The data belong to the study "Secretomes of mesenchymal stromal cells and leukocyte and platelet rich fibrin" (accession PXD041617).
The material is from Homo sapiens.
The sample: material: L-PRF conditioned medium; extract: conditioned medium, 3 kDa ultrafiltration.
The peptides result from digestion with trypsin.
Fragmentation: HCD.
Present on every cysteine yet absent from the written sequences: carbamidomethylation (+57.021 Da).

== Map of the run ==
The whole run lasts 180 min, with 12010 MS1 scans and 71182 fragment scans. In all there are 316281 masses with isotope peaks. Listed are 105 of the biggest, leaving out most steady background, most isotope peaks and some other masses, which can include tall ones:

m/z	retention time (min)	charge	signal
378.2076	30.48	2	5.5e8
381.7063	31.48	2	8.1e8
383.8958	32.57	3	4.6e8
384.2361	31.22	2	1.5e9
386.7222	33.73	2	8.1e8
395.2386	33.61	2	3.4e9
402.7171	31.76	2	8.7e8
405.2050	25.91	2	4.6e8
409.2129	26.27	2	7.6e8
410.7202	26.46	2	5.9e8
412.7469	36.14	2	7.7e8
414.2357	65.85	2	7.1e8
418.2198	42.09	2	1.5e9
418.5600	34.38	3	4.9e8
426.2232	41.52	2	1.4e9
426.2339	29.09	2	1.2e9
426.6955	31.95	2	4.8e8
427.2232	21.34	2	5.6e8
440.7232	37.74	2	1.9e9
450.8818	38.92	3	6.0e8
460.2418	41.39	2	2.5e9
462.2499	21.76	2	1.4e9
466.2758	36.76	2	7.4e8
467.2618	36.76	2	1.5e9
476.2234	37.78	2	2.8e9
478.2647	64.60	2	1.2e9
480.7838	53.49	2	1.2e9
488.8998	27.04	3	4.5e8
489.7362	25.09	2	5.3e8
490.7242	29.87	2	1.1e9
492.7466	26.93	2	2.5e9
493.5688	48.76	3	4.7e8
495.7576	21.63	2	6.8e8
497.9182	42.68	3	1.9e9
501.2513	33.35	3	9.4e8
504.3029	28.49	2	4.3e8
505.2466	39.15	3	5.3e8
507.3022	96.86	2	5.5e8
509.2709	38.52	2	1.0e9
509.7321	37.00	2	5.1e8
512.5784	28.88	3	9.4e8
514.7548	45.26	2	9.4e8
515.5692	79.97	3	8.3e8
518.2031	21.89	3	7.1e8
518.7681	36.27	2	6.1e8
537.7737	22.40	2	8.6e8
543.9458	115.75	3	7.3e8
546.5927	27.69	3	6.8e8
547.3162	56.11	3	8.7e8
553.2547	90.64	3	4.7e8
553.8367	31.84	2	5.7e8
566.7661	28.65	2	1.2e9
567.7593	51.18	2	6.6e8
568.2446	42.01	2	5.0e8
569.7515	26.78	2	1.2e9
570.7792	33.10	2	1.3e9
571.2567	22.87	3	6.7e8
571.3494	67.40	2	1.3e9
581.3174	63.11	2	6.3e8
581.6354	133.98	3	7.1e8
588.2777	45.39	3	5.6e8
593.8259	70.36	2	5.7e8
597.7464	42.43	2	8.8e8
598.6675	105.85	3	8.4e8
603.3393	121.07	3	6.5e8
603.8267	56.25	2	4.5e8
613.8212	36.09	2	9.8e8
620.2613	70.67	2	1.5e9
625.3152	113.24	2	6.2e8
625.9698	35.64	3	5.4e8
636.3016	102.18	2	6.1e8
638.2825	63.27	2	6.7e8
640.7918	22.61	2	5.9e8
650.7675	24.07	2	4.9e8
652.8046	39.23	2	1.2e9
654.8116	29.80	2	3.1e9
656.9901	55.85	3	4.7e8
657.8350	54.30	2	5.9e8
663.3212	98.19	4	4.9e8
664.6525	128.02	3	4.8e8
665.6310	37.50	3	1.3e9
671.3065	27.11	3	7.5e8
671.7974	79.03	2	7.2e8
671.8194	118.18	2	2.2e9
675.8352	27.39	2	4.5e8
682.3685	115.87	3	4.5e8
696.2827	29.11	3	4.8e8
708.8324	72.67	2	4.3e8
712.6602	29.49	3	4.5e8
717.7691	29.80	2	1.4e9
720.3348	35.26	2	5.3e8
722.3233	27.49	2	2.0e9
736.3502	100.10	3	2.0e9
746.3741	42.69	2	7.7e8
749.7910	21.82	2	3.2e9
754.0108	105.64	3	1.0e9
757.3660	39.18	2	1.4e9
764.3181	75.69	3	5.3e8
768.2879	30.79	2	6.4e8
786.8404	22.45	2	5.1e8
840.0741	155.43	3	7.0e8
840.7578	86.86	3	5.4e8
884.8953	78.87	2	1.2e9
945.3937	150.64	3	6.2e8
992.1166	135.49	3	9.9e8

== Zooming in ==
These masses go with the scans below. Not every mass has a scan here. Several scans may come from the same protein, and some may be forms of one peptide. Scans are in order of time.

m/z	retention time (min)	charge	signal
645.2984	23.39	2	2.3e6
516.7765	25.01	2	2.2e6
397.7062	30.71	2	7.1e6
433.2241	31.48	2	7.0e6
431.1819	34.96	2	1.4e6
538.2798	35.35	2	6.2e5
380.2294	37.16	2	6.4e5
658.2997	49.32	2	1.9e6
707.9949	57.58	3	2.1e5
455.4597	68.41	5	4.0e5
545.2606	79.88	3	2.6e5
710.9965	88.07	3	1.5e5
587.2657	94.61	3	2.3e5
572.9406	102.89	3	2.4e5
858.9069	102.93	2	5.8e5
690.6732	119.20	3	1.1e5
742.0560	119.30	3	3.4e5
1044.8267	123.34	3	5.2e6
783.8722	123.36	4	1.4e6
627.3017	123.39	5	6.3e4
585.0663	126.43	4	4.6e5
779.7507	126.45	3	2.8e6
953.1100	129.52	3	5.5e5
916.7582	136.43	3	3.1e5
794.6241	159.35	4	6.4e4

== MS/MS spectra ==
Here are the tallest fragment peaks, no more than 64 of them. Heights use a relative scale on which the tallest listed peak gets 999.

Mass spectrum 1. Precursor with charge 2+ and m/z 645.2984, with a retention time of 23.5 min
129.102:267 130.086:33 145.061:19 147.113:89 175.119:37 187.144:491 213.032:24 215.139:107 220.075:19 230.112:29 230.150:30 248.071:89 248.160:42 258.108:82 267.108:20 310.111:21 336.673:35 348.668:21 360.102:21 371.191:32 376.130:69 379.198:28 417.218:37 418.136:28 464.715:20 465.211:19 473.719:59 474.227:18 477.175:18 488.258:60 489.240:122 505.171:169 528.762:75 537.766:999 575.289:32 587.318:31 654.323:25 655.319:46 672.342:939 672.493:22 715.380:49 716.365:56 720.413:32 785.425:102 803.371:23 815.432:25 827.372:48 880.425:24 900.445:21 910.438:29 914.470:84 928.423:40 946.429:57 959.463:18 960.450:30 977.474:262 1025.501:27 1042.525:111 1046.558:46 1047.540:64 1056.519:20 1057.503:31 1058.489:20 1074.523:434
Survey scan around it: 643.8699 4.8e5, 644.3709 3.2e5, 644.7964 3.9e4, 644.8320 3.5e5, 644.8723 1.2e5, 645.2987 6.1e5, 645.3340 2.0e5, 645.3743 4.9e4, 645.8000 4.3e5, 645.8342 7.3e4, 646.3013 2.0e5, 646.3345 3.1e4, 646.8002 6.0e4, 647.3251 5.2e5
Proposed peptides:
1) SCQEIPGQQSR [0.99]
Source protein: Properdin (CFP, P27918)
Interpreted peaks: 175.119 -> y1 +R | 575.289 -> y5 | 672.342 -> y6 +P | 336.673 -> y6++ | 785.425 -> y7 +I | 914.470 -> y8 +E | 1042.525 -> y9 +Q | 248.071 -> b2 +SC | 376.130 -> b3 +Q | 505.171 -> b4 +E | 655.319 -> y6-NH3 | 1025.501 -> y9-NH3 | 220.075 -> a2 | 477.175 -> a4 | 371.191 -> int. QEI | 418.136 -> int. CQE

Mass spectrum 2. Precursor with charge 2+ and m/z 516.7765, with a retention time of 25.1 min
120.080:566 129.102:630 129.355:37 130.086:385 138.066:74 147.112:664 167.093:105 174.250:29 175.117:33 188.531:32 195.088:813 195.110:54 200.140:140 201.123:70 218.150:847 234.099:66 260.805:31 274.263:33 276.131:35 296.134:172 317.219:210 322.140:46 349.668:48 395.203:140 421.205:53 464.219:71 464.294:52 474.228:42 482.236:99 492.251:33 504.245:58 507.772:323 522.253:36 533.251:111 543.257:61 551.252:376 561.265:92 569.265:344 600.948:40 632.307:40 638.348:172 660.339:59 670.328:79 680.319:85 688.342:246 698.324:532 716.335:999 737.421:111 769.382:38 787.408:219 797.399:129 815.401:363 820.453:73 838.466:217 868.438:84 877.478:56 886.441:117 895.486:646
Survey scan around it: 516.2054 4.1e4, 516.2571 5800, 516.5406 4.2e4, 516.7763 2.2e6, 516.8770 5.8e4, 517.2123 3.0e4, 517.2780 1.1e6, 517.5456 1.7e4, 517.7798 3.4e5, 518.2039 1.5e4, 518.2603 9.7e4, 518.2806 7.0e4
Proposed peptides:
1) HGTVSSFVAK [0.99]
Source protein: Isoform C of Fibulin-1 (FBLN1, P23142-4)
Interpreted peaks: 147.112 -> y1 +K | 218.150 -> y2 +A | 317.219 -> y3 +V | 638.348 -> y6 +SSF | 737.421 -> y7 +V | 838.466 -> y8 +T | 895.486 -> y9 +G | 195.088 -> b2 +HG | 296.134 -> b3 +T | 395.203 -> b4 +V | 482.236 -> b5 +S | 569.265 -> b6 +S | 716.335 -> b7 +F | 815.401 -> b8 +V | 886.441 -> b9 +A | 129.102 -> y1-H2O | 130.086 -> y1-NH3 | 200.140 -> y2-H2O | 201.123 -> y2-NH3 | 820.453 -> y8-H2O | 877.478 -> y9-H2O | 464.219 -> b5-H2O | 551.252 -> b6-H2O | 276.131 -> b6-H2O++ | 698.324 -> b7-H2O | 349.668 -> b7-H2O++ | 797.399 -> b8-H2O | 868.438 -> b9-H2O | 167.093 -> a2 | 688.342 -> a7 | 787.408 -> a8 | 507.772 -> precursor-H2O++ | 322.140 -> int. SSF | 421.205 -> int. VSSF | 120.080 -> imm F

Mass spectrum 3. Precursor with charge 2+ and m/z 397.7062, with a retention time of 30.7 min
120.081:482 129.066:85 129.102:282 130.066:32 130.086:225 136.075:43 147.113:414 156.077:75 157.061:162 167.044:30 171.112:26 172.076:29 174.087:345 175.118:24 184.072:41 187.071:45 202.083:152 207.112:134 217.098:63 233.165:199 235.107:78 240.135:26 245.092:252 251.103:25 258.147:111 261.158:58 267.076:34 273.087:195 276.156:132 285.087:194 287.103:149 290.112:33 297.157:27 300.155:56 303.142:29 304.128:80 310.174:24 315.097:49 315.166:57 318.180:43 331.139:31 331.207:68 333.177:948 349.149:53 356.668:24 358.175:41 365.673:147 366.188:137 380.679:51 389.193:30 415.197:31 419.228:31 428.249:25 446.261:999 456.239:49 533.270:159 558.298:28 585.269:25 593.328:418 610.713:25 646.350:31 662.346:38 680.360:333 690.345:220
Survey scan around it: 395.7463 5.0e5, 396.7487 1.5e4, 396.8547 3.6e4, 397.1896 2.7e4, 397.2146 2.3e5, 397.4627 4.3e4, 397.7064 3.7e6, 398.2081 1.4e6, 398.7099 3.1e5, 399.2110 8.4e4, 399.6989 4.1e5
Proposed peptides:
1) NSFLGEK [0.99]
Source protein: Complement C4-A (C4A, P0C0L4)
Interpreted peaks: 147.113 -> y1 +K | 276.156 -> y2 +E | 333.177 -> y3 +G | 446.261 -> y4 +L | 593.328 -> y5 +F | 680.360 -> y6 +S | 202.083 -> b2 +NS | 349.149 -> b3 +F | 129.102 -> y1-H2O | 130.086 -> y1-NH3 | 258.147 -> y2-H2O | 315.166 -> y3-H2O | 428.249 -> y4-H2O | 662.346 -> y6-H2O | 184.072 -> b2-H2O | 331.139 -> b3-H2O | 174.087 -> a2 | 389.193 -> precursor-NH3++ | 171.112 -> int. LG | 187.071 -> int. GE | 207.112 -> int. SF-CO | 217.098 -> int. SF-H2O | 233.165 -> int. FL-CO | 235.107 -> int. SF | 261.158 -> int. FL | 300.155 -> int. LGE | 318.180 -> int. FLG | 120.081 -> imm F

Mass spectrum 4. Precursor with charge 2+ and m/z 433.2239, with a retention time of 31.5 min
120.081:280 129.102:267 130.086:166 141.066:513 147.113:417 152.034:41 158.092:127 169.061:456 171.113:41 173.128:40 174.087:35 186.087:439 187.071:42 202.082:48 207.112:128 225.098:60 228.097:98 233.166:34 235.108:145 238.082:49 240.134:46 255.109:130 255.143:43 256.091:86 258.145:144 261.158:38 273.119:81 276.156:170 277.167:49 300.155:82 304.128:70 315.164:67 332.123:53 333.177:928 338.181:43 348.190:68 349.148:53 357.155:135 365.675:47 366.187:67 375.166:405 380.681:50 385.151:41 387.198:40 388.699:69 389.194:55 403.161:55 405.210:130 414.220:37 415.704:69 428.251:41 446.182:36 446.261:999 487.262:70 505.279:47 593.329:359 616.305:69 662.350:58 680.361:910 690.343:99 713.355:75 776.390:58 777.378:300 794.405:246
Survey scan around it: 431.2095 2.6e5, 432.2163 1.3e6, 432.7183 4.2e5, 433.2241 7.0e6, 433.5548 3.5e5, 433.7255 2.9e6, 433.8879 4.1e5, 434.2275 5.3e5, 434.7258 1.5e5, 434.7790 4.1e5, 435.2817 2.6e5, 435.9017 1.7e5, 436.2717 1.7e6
Compared with scan 3, this peptide measures about 71.04 Da heavier. Recurring here: scan 3's y1, y2, y3, y4, y5 and y6. Shifted by that mass: that scan's b2 to 273.119 (b3 here).
Proposed peptides:
1) ANSFLGEK [0.99]
Source protein: Complement C4-A (C4A, P0C0L4)
Interpreted peaks: 147.113 -> y1 +K | 276.156 -> y2 +E | 333.177 -> y3 +G | 446.261 -> y4 +L | 593.329 -> y5 +F | 680.361 -> y6 +S | 794.405 -> y7 +N | 186.087 -> b2 +AN | 273.119 -> b3 +S | 129.102 -> y1-H2O | 130.086 -> y1-NH3 | 258.145 -> y2-H2O | 315.164 -> y3-H2O | 428.251 -> y4-H2O | 662.350 -> y6-H2O | 776.390 -> y7-H2O | 777.378 -> y7-NH3 | 388.699 -> y7-H2O++ | 389.194 -> y7-NH3++ | 169.061 -> b2-NH3 | 255.109 -> b3-H2O | 256.091 -> b3-NH3 | 403.161 -> b4-NH3 | 158.092 -> a2 | 171.113 -> int. LG | 174.087 -> int. NS-CO | 187.071 -> int. GE | 202.082 -> int. NS | 207.112 -> int. SF-CO | 233.166 -> int. FL-CO | 235.108 -> int. SF | 261.158 -> int. FL | 300.155 -> int. LGE | 348.190 -> int. SFL | 349.148 -> int. NSF | 405.210 -> int. SFLG | 120.081 -> imm F
Looks chimeric with: HSIFTPETNPR (3+, m/z 433.55): 225.098 -> b2 | 338.181 -> b3 | 487.262 -> y4 | 616.305 -> y5 | 713.355 -> y6

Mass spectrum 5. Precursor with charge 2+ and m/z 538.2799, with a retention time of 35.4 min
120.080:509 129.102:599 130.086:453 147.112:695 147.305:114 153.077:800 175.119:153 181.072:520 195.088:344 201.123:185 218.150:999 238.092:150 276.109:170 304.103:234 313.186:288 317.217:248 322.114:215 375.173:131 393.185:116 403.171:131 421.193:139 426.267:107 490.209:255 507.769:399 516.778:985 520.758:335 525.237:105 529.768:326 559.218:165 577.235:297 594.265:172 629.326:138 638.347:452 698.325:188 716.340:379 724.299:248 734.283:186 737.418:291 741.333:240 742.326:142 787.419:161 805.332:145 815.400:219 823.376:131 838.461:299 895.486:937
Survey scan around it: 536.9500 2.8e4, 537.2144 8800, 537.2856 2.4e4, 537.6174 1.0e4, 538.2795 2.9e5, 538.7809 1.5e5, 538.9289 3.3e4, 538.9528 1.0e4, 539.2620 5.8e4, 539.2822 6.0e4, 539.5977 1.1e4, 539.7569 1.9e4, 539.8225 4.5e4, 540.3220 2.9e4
Relative to scan 2, this peptide measures about 43.01 Da heavier. Recurring here: scan 2's y1, y2, y3, y6, y7, y8 and y9. Moved by the same mass: scan 2's b2 to 238.092, b5 to 525.237.
Proposed peptides:
1) (carb)-HGTVSSFVAK [0.90]
Source protein: Isoform C of Fibulin-1 (FBLN1, P23142-4)
Interpreted peaks: 147.112 -> y1 +K | 218.150 -> y2 +A | 317.217 -> y3 +V | 638.347 -> y6 +SSF | 737.418 -> y7 +V | 838.461 -> y8 +T | 895.486 -> y9 +G | 181.072 -> b1 +(carb)-H | 238.092 -> b2 +G | 525.237 -> b5 +TVS | 129.102 -> y1-H2O | 130.086 -> y1-NH3 | 201.123 -> y2-NH3 | 594.265 -> b6-H2O | 741.333 -> b7-H2O | 153.077 -> a1 | 529.768 -> precursor-NH3++ | 120.080 -> imm F

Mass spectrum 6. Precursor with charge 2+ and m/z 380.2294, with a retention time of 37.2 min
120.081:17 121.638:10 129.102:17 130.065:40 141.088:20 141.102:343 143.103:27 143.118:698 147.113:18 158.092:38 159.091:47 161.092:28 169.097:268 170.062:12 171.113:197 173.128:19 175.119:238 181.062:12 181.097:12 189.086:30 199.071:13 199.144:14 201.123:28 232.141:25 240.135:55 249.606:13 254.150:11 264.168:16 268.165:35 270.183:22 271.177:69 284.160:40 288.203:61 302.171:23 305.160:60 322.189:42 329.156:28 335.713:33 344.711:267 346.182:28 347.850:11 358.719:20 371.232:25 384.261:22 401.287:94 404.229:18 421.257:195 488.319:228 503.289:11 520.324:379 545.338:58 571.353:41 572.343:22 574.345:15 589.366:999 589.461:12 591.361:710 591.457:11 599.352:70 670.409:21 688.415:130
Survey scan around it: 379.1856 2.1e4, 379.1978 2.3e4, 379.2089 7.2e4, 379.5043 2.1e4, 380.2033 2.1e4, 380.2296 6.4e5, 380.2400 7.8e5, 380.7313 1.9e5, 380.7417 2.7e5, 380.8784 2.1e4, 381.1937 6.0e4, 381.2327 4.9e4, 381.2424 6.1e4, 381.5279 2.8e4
Proposed peptides:
1) APAVVFR [0.99]
Source protein: Isoform C of Fibulin-1 (FBLN1, P23142-4)
Interpreted peaks: 175.119 -> y1 +R | 322.189 -> y2 +F | 421.257 -> y3 +V | 520.324 -> y4 +V | 591.361 -> y5 +A | 688.415 -> y6 +P | 344.711 -> y6++ | 169.097 -> b2 +AP | 240.135 -> b3 +A | 158.092 -> y1-NH3 | 305.160 -> y2-NH3 | 404.229 -> y3-NH3 | 141.102 -> a2 | 143.118 -> int. AV-CO | 171.113 -> int. AV | 199.144 -> int. VV | 268.165 -> int. PAV | 270.183 -> int. AVV | 120.081 -> imm F

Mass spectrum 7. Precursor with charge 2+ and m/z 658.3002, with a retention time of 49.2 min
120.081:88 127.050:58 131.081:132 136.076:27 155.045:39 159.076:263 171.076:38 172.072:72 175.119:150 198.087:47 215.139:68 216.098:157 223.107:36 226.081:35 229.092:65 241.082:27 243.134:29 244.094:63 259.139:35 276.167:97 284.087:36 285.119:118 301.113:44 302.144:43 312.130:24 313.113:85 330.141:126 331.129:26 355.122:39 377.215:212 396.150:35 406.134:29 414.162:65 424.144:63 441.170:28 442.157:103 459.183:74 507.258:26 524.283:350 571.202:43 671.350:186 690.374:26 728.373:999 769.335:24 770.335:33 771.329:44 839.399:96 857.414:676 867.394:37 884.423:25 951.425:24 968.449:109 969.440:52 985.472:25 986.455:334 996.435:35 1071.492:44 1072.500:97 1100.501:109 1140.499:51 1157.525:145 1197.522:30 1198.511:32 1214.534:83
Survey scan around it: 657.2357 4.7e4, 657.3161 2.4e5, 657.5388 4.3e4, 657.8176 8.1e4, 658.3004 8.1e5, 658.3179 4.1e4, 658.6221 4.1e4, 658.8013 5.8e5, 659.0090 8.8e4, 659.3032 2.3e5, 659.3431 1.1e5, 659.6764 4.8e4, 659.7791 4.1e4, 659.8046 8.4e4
Proposed peptides:
1) TGGNEEGFFTTR [0.99]
Source protein: Isoform C of Fibulin-1 (FBLN1, P23142-4)
Interpreted peaks: 175.119 -> y1 +R | 276.167 -> y2 +T | 377.215 -> y3 +T | 524.283 -> y4 +F | 671.350 -> y5 +F | 728.373 -> y6 +G | 857.414 -> y7 +E | 986.455 -> y8 +E | 1100.501 -> y9 +N | 1157.525 -> y10 +G | 1214.534 -> y11 +G | 159.076 -> b2 +TG | 216.098 -> b3 +G | 330.141 -> b4 +N | 459.183 -> b5 +E | 259.139 -> y2-NH3 | 507.258 -> y4-NH3 | 839.399 -> y7-H2O | 968.449 -> y8-H2O | 969.440 -> y8-NH3 | 1140.499 -> y10-NH3 | 1197.522 -> y11-NH3 | 198.087 -> b3-H2O | 312.130 -> b4-H2O | 313.113 -> b4-NH3 | 441.170 -> b5-H2O | 442.157 -> b5-NH3 | 571.202 -> b6-NH3 | 131.081 -> a2 | 302.144 -> a4 | 172.072 -> int. GN | 226.081 -> int. NE-H2O | 229.092 -> int. GGN | 244.094 -> int. NE | 301.113 -> int. GNE | 120.081 -> imm F

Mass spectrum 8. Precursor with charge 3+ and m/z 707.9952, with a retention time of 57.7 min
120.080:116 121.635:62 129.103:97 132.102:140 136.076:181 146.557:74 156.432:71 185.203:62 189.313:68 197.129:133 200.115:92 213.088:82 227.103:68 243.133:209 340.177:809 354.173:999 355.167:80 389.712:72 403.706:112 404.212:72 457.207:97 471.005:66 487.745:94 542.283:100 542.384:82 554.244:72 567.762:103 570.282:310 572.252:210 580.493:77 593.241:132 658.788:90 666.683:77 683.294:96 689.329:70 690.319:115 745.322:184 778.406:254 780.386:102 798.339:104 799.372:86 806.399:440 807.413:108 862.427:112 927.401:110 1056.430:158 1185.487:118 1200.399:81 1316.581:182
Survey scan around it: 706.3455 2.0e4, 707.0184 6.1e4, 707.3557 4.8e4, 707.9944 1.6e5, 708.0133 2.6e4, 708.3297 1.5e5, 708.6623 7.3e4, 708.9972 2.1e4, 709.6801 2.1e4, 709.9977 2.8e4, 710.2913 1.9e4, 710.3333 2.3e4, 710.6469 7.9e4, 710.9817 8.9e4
Proposed peptides:
1) (carb)-RPCLHVPACKDPEEEEL [0.85]
2) other [0.15]
Source protein: Properdin (CFP, P27918)
Interpreted peaks: 132.102 -> y1 +L | 745.322 -> y6 | 1316.581 -> y11 | 658.788 -> y11++ | 200.115 -> b1 +(carb)-R | 570.282 -> b4 +PCL | 354.173 -> b5++ +H | 806.399 -> b6 +V | 403.706 -> b6++ | 487.745 -> b8++ +PA | 567.762 -> b9++ +C | 689.329 -> b11++ +KD | 243.133 -> y2-H2O | 690.319 -> b5-NH3 | 542.283 -> a4 | 197.129 -> int. VP | 213.088 -> int. DP | 227.103 -> int. PE | 572.252 -> int. PACKD

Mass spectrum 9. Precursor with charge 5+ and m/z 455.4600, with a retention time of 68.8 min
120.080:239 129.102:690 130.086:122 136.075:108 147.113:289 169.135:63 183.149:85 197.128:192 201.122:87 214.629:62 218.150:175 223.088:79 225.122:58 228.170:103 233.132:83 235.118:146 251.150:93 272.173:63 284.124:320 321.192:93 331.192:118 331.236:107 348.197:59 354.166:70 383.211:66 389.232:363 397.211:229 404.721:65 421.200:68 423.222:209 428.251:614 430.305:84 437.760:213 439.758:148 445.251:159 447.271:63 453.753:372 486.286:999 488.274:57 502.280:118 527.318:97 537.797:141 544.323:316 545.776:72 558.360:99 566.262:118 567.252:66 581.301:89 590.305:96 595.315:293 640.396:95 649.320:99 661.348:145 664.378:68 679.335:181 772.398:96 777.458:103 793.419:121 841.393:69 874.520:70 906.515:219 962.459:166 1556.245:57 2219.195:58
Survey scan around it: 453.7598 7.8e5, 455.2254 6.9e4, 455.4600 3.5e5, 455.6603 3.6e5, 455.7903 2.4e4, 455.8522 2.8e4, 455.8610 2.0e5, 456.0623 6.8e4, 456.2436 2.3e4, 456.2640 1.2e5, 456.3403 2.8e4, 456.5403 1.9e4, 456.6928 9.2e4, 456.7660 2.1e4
Proposed peptides:
1) VKLEGHELPADLPPHLVPPSK [0.99]
Source protein: EH domain-containing protein 1 (EHD1, Q9H4M9)
Interpreted peaks: 147.113 -> y1 +K | 331.192 -> y3 +PS | 428.251 -> y4 +P | 214.629 -> y4++ | 640.396 -> y6 +LV | 777.458 -> y7 +H | 389.232 -> y7++ | 874.520 -> y8 +P | 437.760 -> y8++ | 486.286 -> y9++ +P | 228.170 -> b2 +VK | 527.318 -> b5 +LEG | 664.378 -> b6 +H | 793.419 -> b7 +E | 397.211 -> b7++ | 906.515 -> b8 +L | 453.753 -> b8++ | 502.280 -> b9++ +P | 537.797 -> b10++ +A | 595.315 -> b11++ +D | 129.102 -> y1-H2O | 130.086 -> y1-NH3 | 445.251 -> b8-NH3++ | 169.135 -> int. VP-CO | 197.128 -> int. VP | 235.118 -> int. PH | 251.150 -> int. HL | 284.124 -> int. PAD | 423.222 -> int. DLPP | 447.271 -> int. PHLV | 544.323 -> int. PPHLV

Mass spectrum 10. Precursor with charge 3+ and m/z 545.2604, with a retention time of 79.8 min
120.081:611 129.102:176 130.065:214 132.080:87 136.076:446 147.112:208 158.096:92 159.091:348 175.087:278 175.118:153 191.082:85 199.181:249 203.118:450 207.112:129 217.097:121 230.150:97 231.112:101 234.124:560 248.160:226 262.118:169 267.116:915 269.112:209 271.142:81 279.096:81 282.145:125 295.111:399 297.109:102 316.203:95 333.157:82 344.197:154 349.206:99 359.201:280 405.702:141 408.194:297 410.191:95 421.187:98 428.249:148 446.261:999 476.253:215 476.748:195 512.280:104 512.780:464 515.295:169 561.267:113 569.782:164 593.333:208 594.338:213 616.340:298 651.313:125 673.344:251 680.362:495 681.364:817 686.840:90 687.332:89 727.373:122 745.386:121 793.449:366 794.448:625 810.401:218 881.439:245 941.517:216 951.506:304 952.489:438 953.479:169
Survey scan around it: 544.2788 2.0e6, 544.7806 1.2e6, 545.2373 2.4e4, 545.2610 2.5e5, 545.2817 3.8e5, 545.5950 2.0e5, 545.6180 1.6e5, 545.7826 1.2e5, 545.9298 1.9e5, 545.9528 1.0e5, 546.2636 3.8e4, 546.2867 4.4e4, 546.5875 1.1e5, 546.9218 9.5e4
Proposed peptides:
1) NFAYWAAHQPWSR [0.99]
Source protein: Bone marrow proteoglycan (PRG2, P13727)
Interpreted peaks: 175.118 -> y1 +R | 673.344 -> y5 | 810.401 -> y6 +H | 405.702 -> y6++ | 881.439 -> y7 +A | 952.489 -> y8 +A | 476.748 -> y8++ | 569.782 -> y9++ +W | 651.313 -> y10++ +Y | 686.840 -> y11++ +A | 262.118 -> b2 +NF | 333.157 -> b3 +A | 561.267 -> y9-NH3++ | 234.124 -> a2 | 421.187 -> int. AYW | 120.081 -> imm F | 136.076 -> imm Y | 159.091 -> imm W

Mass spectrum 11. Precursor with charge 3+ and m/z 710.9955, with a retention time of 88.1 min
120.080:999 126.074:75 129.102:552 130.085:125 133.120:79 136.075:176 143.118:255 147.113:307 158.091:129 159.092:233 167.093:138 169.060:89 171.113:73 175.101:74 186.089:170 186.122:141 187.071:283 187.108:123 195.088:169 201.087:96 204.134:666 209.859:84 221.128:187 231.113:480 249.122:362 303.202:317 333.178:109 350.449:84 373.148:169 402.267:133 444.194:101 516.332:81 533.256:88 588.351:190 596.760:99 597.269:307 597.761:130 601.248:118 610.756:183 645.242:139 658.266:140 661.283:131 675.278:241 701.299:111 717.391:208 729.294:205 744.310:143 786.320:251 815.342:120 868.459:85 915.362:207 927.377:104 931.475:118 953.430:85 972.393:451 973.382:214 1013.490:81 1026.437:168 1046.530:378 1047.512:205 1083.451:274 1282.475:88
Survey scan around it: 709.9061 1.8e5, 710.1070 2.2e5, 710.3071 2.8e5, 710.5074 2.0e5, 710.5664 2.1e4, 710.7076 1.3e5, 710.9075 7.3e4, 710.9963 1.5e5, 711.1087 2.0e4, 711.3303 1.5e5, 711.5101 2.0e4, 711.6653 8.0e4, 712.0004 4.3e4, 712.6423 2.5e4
Proposed peptides:
1) GHGYGEGAGEGIDDVEWVVGK [0.99]
Source protein: EH domain-containing protein 1 (EHD1, Q9H4M9)
Interpreted peaks: 147.113 -> y1 +K | 204.134 -> y2 +G | 303.202 -> y3 +V | 402.267 -> y4 +V | 588.351 -> y5 +W | 717.391 -> y6 +E | 931.475 -> y8 +DV | 1046.530 -> y9 +D | 195.088 -> b2 +GH | 601.248 -> b6 | 658.266 -> b7 +G | 729.294 -> b8 +A | 786.320 -> b9 +G | 915.362 -> b10 +E | 972.393 -> b11 +G | 129.102 -> y1-H2O | 130.085 -> y1-NH3 | 186.122 -> y2-H2O | 187.108 -> y2-NH3 | 167.093 -> a2 | 701.299 -> a8 | 186.089 -> int. GAG | 136.075 -> imm Y | 159.092 -> imm W

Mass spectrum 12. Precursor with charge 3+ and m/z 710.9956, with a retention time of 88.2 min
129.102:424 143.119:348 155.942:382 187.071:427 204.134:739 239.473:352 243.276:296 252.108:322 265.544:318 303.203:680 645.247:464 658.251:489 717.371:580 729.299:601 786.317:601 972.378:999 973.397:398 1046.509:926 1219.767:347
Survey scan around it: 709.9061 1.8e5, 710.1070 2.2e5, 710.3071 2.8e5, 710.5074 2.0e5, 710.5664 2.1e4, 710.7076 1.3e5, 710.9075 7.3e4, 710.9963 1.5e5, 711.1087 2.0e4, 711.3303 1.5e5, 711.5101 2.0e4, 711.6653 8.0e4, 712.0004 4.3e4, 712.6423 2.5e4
Same precursor as scan 11 and at about the same time. Shared peaks include that scan's b7, b8, b9, b11, y2, y3 and y9.
Proposed peptides:
1) GHGYGEGAGEGIDDVEWVVGK [0.90]
Source protein: EH domain-containing protein 1 (EHD1, Q9H4M9)
Interpreted peaks: 204.134 -> y2 +GK | 303.203 -> y3 +V | 1046.509 -> y9 | 252.108 -> b3 +GHG | 658.251 -> b7 | 729.299 -> b8 +A | 786.317 -> b9 +G | 972.378 -> b11 +EG | 129.102 -> y1-H2O | 187.071 -> int. GE

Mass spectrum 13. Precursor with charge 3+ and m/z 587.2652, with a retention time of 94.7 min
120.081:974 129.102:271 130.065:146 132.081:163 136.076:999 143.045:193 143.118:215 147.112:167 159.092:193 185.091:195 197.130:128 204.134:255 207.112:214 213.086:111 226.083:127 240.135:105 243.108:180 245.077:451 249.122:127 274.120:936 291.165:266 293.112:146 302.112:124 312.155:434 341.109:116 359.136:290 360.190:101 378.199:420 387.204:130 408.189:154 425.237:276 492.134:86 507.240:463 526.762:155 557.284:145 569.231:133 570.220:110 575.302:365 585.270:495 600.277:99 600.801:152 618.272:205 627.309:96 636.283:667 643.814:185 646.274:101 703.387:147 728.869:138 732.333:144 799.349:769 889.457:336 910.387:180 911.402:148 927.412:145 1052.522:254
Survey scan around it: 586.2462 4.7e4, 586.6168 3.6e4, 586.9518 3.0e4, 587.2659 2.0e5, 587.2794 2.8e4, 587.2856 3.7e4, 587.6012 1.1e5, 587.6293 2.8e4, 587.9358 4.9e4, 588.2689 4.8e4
Proposed peptides:
1) DPVLCFTQYEESSGK [0.99]
Source protein: Properdin (CFP, P27918)
Interpreted peaks: 147.112 -> y1 +K | 204.134 -> y2 +G | 291.165 -> y3 +S | 378.199 -> y4 +S | 507.240 -> y5 +E | 636.283 -> y6 +E | 799.349 -> y7 +Y | 927.412 -> y8 +Q | 213.086 -> b2 +DP | 312.155 -> b3 +V | 425.237 -> b4 +L | 585.270 -> b5 +C | 732.333 -> b6 +F | 129.102 -> y1-H2O | 360.190 -> y4-H2O | 618.272 -> y6-H2O | 910.387 -> y8-NH3 | 185.091 -> a2 | 197.130 -> int. PV | 249.122 -> int. FT | 274.120 -> int. LC | 293.112 -> int. YE | 120.081 -> imm F | 136.076 -> imm Y

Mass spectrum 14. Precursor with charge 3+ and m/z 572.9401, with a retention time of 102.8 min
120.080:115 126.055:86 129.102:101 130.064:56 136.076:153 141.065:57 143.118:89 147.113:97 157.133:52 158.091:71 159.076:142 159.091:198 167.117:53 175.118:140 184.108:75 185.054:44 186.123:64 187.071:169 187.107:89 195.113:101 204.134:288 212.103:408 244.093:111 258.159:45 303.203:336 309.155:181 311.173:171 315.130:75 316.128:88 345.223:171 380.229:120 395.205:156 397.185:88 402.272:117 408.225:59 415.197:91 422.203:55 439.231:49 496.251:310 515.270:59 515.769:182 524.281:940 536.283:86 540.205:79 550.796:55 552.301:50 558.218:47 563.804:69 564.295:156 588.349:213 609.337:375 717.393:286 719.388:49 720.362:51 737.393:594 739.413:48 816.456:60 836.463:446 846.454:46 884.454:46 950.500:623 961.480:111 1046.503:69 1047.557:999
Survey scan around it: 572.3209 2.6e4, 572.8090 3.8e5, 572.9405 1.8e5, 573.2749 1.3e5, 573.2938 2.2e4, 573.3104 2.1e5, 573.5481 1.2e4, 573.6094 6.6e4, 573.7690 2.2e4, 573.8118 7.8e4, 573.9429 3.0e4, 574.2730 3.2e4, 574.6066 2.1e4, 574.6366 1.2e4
Compared with scan 11, the neutral mass is about 414.17 Da lighter. The peaks in common include scan 11's y1, y2, y3, y4, y5 and y6. Shifted by that mass: scan 11's b7 to 244.093 (b3 here), b8 to 315.130 (b4 here), b11 to 558.218 (b7 here).
Proposed peptides:
1) GEGAGEGIDDVEWVVGK [0.99]
Source protein: EH domain-containing protein 1 (EHD1, Q9H4M9)
Interpreted peaks: 147.113 -> y1 +K | 204.134 -> y2 +G | 303.203 -> y3 +V | 402.272 -> y4 +V | 588.349 -> y5 +W | 717.393 -> y6 +E | 816.456 -> y7 +V | 1046.503 -> y9 +DD | 187.071 -> b2 +GE | 244.093 -> b3 +G | 315.130 -> b4 +A | 558.218 -> b7 +GEG | 129.102 -> y1-H2O | 186.123 -> y2-H2O | 187.107 -> y2-NH3 | 540.205 -> b7-H2O | 159.076 -> a2 | 397.185 -> int. VEW-H2O | 415.197 -> int. VEW | 159.091 -> imm W

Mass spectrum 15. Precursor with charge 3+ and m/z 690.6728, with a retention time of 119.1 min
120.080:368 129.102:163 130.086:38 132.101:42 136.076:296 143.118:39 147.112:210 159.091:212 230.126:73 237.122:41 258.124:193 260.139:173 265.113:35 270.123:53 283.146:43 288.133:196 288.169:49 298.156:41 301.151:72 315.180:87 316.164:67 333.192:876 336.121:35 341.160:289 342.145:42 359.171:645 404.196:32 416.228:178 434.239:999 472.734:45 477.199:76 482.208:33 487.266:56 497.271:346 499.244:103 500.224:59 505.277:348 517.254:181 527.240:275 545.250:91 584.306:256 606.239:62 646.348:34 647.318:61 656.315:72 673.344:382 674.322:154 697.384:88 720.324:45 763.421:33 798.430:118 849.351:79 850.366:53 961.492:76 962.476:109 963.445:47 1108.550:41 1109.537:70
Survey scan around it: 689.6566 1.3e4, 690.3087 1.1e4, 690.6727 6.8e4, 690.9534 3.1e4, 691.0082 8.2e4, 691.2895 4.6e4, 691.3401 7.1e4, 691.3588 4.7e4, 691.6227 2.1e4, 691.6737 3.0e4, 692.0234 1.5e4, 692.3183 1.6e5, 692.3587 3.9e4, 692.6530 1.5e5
Proposed peptides:
1) DKPTYDEIFYTLSPVN(-nh3)GK [0.70]
2) other [0.30]
Source protein: EH domain-containing protein 1 (EHD1, Q9H4M9), if the peptide is right
Interpreted peaks: 147.112 -> y1 +K | 301.151 -> y3 +N(-nh3)G | 497.271 -> y5 +PV | 584.306 -> y6 +S | 697.384 -> y7 +L | 798.430 -> y8 +T | 961.492 -> y9 +Y | 1108.550 -> y10 +F | 720.324 -> b6 | 849.351 -> b7 +E | 129.102 -> y1-H2O | 130.086 -> y1-NH3 | 472.734 -> y9-NH3++ | 477.199 -> int. PTYD | 606.239 -> int. PTYDE | 120.080 -> imm F | 136.076 -> imm Y

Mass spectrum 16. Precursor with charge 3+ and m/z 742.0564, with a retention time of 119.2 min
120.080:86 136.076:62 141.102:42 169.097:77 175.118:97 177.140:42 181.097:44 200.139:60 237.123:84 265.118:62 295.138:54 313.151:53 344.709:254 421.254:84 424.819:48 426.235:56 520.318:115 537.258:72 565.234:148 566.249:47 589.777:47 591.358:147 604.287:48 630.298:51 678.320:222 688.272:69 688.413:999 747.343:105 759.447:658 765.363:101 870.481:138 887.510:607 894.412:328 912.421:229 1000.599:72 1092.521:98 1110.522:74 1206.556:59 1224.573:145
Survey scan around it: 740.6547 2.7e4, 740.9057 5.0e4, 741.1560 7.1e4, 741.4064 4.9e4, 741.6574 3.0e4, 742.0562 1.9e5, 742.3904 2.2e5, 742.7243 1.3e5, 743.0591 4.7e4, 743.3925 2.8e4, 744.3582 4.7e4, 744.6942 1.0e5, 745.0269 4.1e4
Against scan 6, this peptide measures about 1464.70 Da heavier. Shared peaks include scan 6's y1, y3, y4, y5, y6 and y6++.
Proposed peptides:
1) TYYHLSFPTNIQAPAVVFR [0.99]
Source protein: Isoform C of Fibulin-1 (FBLN1, P23142-4)
Interpreted peaks: 175.118 -> y1 +R | 421.254 -> y3 +VF | 520.318 -> y4 +V | 591.358 -> y5 +A | 688.413 -> y6 +P | 344.709 -> y6++ | 759.447 -> y7 +A | 887.510 -> y8 +Q | 1000.599 -> y9 +I | 265.118 -> b2 +TY | 565.234 -> b4 +YH | 678.320 -> b5 +L | 765.363 -> b6 +S | 912.421 -> b7 +F | 1110.522 -> b9 +PT | 1224.573 -> b10 +N | 870.481 -> y8-NH3 | 747.343 -> b6-H2O | 894.412 -> b7-H2O | 1092.521 -> b9-H2O | 1206.556 -> b10-H2O | 237.123 -> a2 | 141.102 -> int. AP-CO | 169.097 -> int. AP | 295.138 -> int. PTN-H2O | 313.151 -> int. PTN | 426.235 -> int. PTNI | 120.080 -> imm F | 136.076 -> imm Y

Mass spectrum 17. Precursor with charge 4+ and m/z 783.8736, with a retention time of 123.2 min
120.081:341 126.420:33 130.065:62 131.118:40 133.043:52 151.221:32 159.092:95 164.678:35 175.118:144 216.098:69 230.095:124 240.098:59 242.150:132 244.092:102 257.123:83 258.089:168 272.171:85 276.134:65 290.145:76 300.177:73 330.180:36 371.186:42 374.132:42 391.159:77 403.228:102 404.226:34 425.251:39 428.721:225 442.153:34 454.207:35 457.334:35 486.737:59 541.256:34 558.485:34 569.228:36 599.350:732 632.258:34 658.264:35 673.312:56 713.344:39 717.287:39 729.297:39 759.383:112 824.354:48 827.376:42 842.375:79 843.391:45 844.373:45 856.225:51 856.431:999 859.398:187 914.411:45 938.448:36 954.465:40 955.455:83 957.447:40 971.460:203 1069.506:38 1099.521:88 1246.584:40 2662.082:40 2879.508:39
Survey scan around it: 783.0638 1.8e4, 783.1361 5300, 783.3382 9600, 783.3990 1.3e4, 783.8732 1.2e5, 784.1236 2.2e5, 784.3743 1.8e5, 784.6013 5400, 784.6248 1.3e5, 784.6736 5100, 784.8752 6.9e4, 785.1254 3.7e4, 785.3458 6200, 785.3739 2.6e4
Proposed peptides:
1) LQETSNWLLSQQQADGSFQDPCPVLDR [0.99]
Source protein: Complement C4-A (C4A, P0C0L4)
Interpreted peaks: 175.118 -> y1 +R | 290.145 -> y2 +D | 403.228 -> y3 +L | 599.350 -> y5 +PV | 300.177 -> y5++ | 759.383 -> y6 +C | 856.431 -> y7 +P | 428.721 -> y7++ | 971.460 -> y8 +D | 1099.521 -> y9 +Q | 1246.584 -> y10 +F | 242.150 -> b2 +LQ | 673.312 -> b6 | 859.398 -> b7 +W | 844.373 -> y15-NH3++ | 541.256 -> b5-H2O | 954.465 -> b8-H2O | 955.455 -> b8-NH3 | 216.098 -> int. SQ | 230.095 -> int. PC-CO | 244.092 -> int. QD | 257.123 -> int. QQ | 258.089 -> int. PC | 276.134 -> int. FQ | 391.159 -> int. FQD | 120.081 -> imm F | 133.043 -> imm C(cam) | 159.092 -> imm W

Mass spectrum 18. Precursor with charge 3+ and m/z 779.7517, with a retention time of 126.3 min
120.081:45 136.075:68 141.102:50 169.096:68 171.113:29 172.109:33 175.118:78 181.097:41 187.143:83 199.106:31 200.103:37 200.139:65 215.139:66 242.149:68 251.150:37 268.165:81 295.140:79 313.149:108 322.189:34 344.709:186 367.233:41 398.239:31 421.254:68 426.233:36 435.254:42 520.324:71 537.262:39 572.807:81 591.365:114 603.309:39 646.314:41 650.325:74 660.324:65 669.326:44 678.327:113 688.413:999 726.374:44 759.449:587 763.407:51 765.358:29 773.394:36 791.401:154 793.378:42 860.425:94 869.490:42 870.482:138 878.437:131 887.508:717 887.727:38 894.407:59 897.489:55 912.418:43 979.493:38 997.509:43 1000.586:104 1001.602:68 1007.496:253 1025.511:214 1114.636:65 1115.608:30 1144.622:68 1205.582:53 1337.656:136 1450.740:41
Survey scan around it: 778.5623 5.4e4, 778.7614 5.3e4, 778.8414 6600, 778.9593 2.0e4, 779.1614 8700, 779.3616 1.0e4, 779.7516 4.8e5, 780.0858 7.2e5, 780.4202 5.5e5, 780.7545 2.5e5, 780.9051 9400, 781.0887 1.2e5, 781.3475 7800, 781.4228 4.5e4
Against scan 16, the neutral mass is about 113.09 Da heavier. The peaks in common include that scan's y3, y4, y5, y6, y6++, y7, y8 and y9. Shifted by that mass: scan 16's b4 to 678.327 (b5 here), b5 to 791.401 (b6 here), b6 to 878.437 (b7 here), b7 to 1025.511 (b8 here), b10 to 1337.656 (b11 here).
Proposed peptides:
1) ITYYHLSFPTNIQAPAVVFR [0.99]
Source protein: Isoform C of Fibulin-1 (FBLN1, P23142-4)
Interpreted peaks: 175.118 -> y1 +R | 322.189 -> y2 +F | 421.254 -> y3 +V | 520.324 -> y4 +V | 591.365 -> y5 +A | 688.413 -> y6 +P | 344.709 -> y6++ | 759.449 -> y7 +A | 887.508 -> y8 +Q | 1000.586 -> y9 +I | 1114.636 -> y10 +N | 215.139 -> b2 +IT | 678.327 -> b5 +YYH | 791.401 -> b6 +L | 878.437 -> b7 +S | 1025.511 -> b8 +F | 1337.656 -> b11 +PTN | 669.326 -> b11++ | 1450.740 -> b12 +I | 870.482 -> y8-NH3 | 660.324 -> b5-H2O | 773.394 -> b6-H2O | 860.425 -> b7-H2O | 1007.496 -> b8-H2O | 1205.582 -> b10-H2O | 603.309 -> b10-H2O++ | 187.143 -> a2 | 650.325 -> a5 | 997.509 -> a8 | 141.102 -> int. AP-CO | 169.096 -> int. AP | 171.113 -> int. AV | 172.109 -> int. QA-CO | 181.097 -> int. PT-H2O | 199.106 -> int. PT | 200.103 -> int. QA | 242.149 -> int. IQ | 251.150 -> int. HL | 268.165 -> int. PAV | 295.140 -> int. PTN-H2O | 313.149 -> int. PTN | 367.233 -> int. PAVV | 426.233 -> int. PTNI | 120.081 -> imm F | 136.075 -> imm Y

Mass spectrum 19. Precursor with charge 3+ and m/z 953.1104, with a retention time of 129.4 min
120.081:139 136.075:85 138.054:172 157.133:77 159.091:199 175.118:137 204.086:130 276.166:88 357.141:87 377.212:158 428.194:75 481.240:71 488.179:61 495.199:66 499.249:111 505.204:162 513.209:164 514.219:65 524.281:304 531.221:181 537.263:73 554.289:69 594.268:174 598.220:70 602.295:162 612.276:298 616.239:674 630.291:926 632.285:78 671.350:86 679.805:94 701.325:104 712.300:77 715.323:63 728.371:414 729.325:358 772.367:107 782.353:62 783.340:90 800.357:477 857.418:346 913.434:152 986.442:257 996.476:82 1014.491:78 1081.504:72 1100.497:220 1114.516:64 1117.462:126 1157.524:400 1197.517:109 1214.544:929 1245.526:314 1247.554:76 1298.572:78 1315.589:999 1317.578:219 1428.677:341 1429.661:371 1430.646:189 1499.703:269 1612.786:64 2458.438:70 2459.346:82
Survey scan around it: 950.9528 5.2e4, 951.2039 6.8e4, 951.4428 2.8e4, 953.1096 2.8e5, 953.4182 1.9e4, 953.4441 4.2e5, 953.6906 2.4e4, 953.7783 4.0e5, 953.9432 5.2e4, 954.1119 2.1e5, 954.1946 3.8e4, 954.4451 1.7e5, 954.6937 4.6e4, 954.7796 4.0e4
Compared with scan 7, this peptide measures about 1541.72 Da heavier. Shared peaks include scan 7's y3, y4, y5, y6, y7, y9, y10 and y11.
Proposed peptides:
1) MGPSSAVPGDSMQLAITGGNEEGFFTTR [0.99]
Source protein: Isoform C of Fibulin-1 (FBLN1, P23142-4)
Interpreted peaks: 175.118 -> y1 +R | 276.166 -> y2 +T | 377.212 -> y3 +T | 524.281 -> y4 +F | 671.350 -> y5 +F | 728.371 -> y6 +G | 857.418 -> y7 +E | 1100.497 -> y9 +NE | 1157.524 -> y10 +G | 1214.544 -> y11 +G | 1315.589 -> y12 +T | 1428.677 -> y13 +I | 1499.703 -> y14 +A | 1612.786 -> y15 +L | 1114.516 -> y21++ | 531.221 -> b6 | 630.291 -> b7 +V | 1117.462 -> b12 | 1245.526 -> b13 +Q | 1429.661 -> b15 +LA | 1197.517 -> y11-NH3 | 1298.572 -> y12-NH3 | 513.209 -> b6-H2O | 612.276 -> b7-H2O | 602.295 -> a7 | 357.141 -> int. PGDS | 488.179 -> int. PGDSM | 616.239 -> int. PGDSMQ | 120.081 -> imm F

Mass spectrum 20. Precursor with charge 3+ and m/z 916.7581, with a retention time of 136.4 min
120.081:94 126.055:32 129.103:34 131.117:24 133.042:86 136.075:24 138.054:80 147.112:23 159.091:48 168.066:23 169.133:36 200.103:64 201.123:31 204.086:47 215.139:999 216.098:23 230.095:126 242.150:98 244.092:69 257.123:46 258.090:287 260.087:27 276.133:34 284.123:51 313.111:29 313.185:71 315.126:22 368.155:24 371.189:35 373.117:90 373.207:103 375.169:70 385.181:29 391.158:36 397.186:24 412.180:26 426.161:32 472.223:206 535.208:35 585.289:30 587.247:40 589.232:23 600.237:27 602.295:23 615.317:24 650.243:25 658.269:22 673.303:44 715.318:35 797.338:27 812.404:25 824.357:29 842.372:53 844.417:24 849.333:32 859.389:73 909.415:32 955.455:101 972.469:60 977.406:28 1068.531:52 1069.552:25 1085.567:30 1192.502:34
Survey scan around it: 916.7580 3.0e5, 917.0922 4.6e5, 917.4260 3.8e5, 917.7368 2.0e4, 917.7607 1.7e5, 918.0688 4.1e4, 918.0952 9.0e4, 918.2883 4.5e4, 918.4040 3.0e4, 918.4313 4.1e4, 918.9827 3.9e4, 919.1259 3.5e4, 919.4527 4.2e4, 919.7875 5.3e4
Against scan 17, the neutral mass is about 384.21 Da lighter. Shared peaks include scan 17's b2, b6 and b7. Moved by the same mass: that scan's y5 to 215.139 (y2 here), y6 to 375.169 (y3 here), y7 to 472.223 (y4 here), y8 to 587.247 (y5 here), y9 to 715.318 (y6 here).
Proposed peptides:
1) LQETSNWLLSQQQADGSFQDPCPV [0.99]
Source protein: Complement C4-A (C4A, P0C0L4)
Interpreted peaks: 215.139 -> y2 +PV | 375.169 -> y3 +C | 472.223 -> y4 +P | 587.247 -> y5 +D | 715.318 -> y6 +Q | 1192.502 -> y11 | 242.150 -> b2 +LQ | 371.189 -> b3 +E | 673.303 -> b6 +TSN | 859.389 -> b7 +W | 972.469 -> b8 +L | 1085.567 -> b9 +L | 842.372 -> b7-NH3 | 955.455 -> b8-NH3 | 1068.531 -> b9-NH3 | 200.103 -> int. QA | 201.123 -> int. LS | 216.098 -> int. SQ | 230.095 -> int. PC-CO | 244.092 -> int. QD | 257.123 -> int. QQ | 258.090 -> int. PC | 260.087 -> int. DGS | 276.133 -> int. FQ | 373.117 -> int. DPC | 385.181 -> int. QQQ | 391.158 -> int. FQD | 120.081 -> imm F | 133.042 -> imm C(cam) | 159.091 -> imm W

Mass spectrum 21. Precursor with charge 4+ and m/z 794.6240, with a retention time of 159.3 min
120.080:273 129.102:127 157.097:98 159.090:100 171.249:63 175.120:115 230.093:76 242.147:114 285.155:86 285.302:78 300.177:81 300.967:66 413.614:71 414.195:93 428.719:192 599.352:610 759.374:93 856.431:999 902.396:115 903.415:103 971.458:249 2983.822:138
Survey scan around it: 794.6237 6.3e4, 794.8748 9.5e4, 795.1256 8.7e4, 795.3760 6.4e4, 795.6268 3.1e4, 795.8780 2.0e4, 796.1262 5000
Proposed peptides:
1) (carb)-LQETSNWLLSQQQADGSFQDPCPVLDR [0.40]
2) other [0.60]
Source protein: Complement C4-A (C4A, P0C0L4), if the peptide is right
Interpreted peaks: 175.120 -> y1 +R | 599.352 -> y5 | 300.177 -> y5++ | 759.374 -> y6 +C | 856.431 -> y7 +P | 428.719 -> y7++ | 971.458 -> y8 +D | 157.097 -> b1 +(carb)-L | 285.155 -> b2 +Q | 414.195 -> b3 +E | 902.396 -> b7 | 129.102 -> a1 | 120.080 -> imm F | 159.090 -> imm W

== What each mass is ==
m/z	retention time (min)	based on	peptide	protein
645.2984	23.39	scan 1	SCQEIPGQQSR	CFP
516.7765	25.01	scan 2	HGTVSSFVAK	FBLN1
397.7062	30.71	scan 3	NSFLGEK	C4A
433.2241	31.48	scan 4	ANSFLGEK	C4A
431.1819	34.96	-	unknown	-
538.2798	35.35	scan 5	(carb)-HGTVSSFVAK	FBLN1
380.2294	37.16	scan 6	APAVVFR	FBLN1
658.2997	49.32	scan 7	TGGNEEGFFTTR	FBLN1
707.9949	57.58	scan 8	(carb)-RPCLHVPACKDPEEEEL	CFP
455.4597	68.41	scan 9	VKLEGHELPADLPPHLVPPSK	EHD1
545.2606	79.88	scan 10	NFAYWAAHQPWSR	PRG2
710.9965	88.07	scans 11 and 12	GHGYGEGAGEGIDDVEWVVGK	EHD1
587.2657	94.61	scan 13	DPVLCFTQYEESSGK	CFP
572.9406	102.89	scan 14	GEGAGEGIDDVEWVVGK	EHD1
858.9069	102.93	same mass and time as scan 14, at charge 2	GEGAGEGIDDVEWVVGK	EHD1
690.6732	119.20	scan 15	DKPTYDEIFYTLSPVN(-nh3)GK (uncertain)	EHD1, if the peptide is right
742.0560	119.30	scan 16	TYYHLSFPTNIQAPAVVFR	FBLN1
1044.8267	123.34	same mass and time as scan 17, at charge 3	LQETSNWLLSQQQADGSFQDPCPVLDR	C4A
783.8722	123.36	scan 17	LQETSNWLLSQQQADGSFQDPCPVLDR	C4A
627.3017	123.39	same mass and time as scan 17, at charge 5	LQETSNWLLSQQQADGSFQDPCPVLDR	C4A
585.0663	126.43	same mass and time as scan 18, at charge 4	ITYYHLSFPTNIQAPAVVFR	FBLN1
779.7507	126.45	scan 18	ITYYHLSFPTNIQAPAVVFR	FBLN1
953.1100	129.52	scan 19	MGPSSAVPGDSMQLAITGGNEEGFFTTR	FBLN1
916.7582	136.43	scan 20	LQETSNWLLSQQQADGSFQDPCPV	C4A
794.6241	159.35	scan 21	(carb)-LQETSNWLLSQQQADGSFQDPCPVLDR (only a guess)	C4A, if the peptide is right

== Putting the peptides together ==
- Scans 1, 8 and 13: 3 peptides of Properdin (CFP, P27918). These scans cover residues 28-42, 336-346 and 453-469 of its 469 residues.
- Scans 2, 5, 6, 7, 16, 18 and 19: 6 peptides of Isoform C of Fibulin-1 (FBLN1, P23142-4). These scans cover residues 586-633 and 665-674 of its 683 residues.
- Scans 3, 4, 17 and 20: 4 peptides of Complement C4-A (C4A, P0C0L4). These scans cover residues 1100-1126 and 1175-1182 of its 1744 residues. Scan 21 may belong here too.
- Scans 9, 11, 12 and 14: 3 peptides of EH domain-containing protein 1 (EHD1, Q9H4M9). These scans cover residues 423-443 and 510-530 of its 534 residues. Scan 15 may belong here too.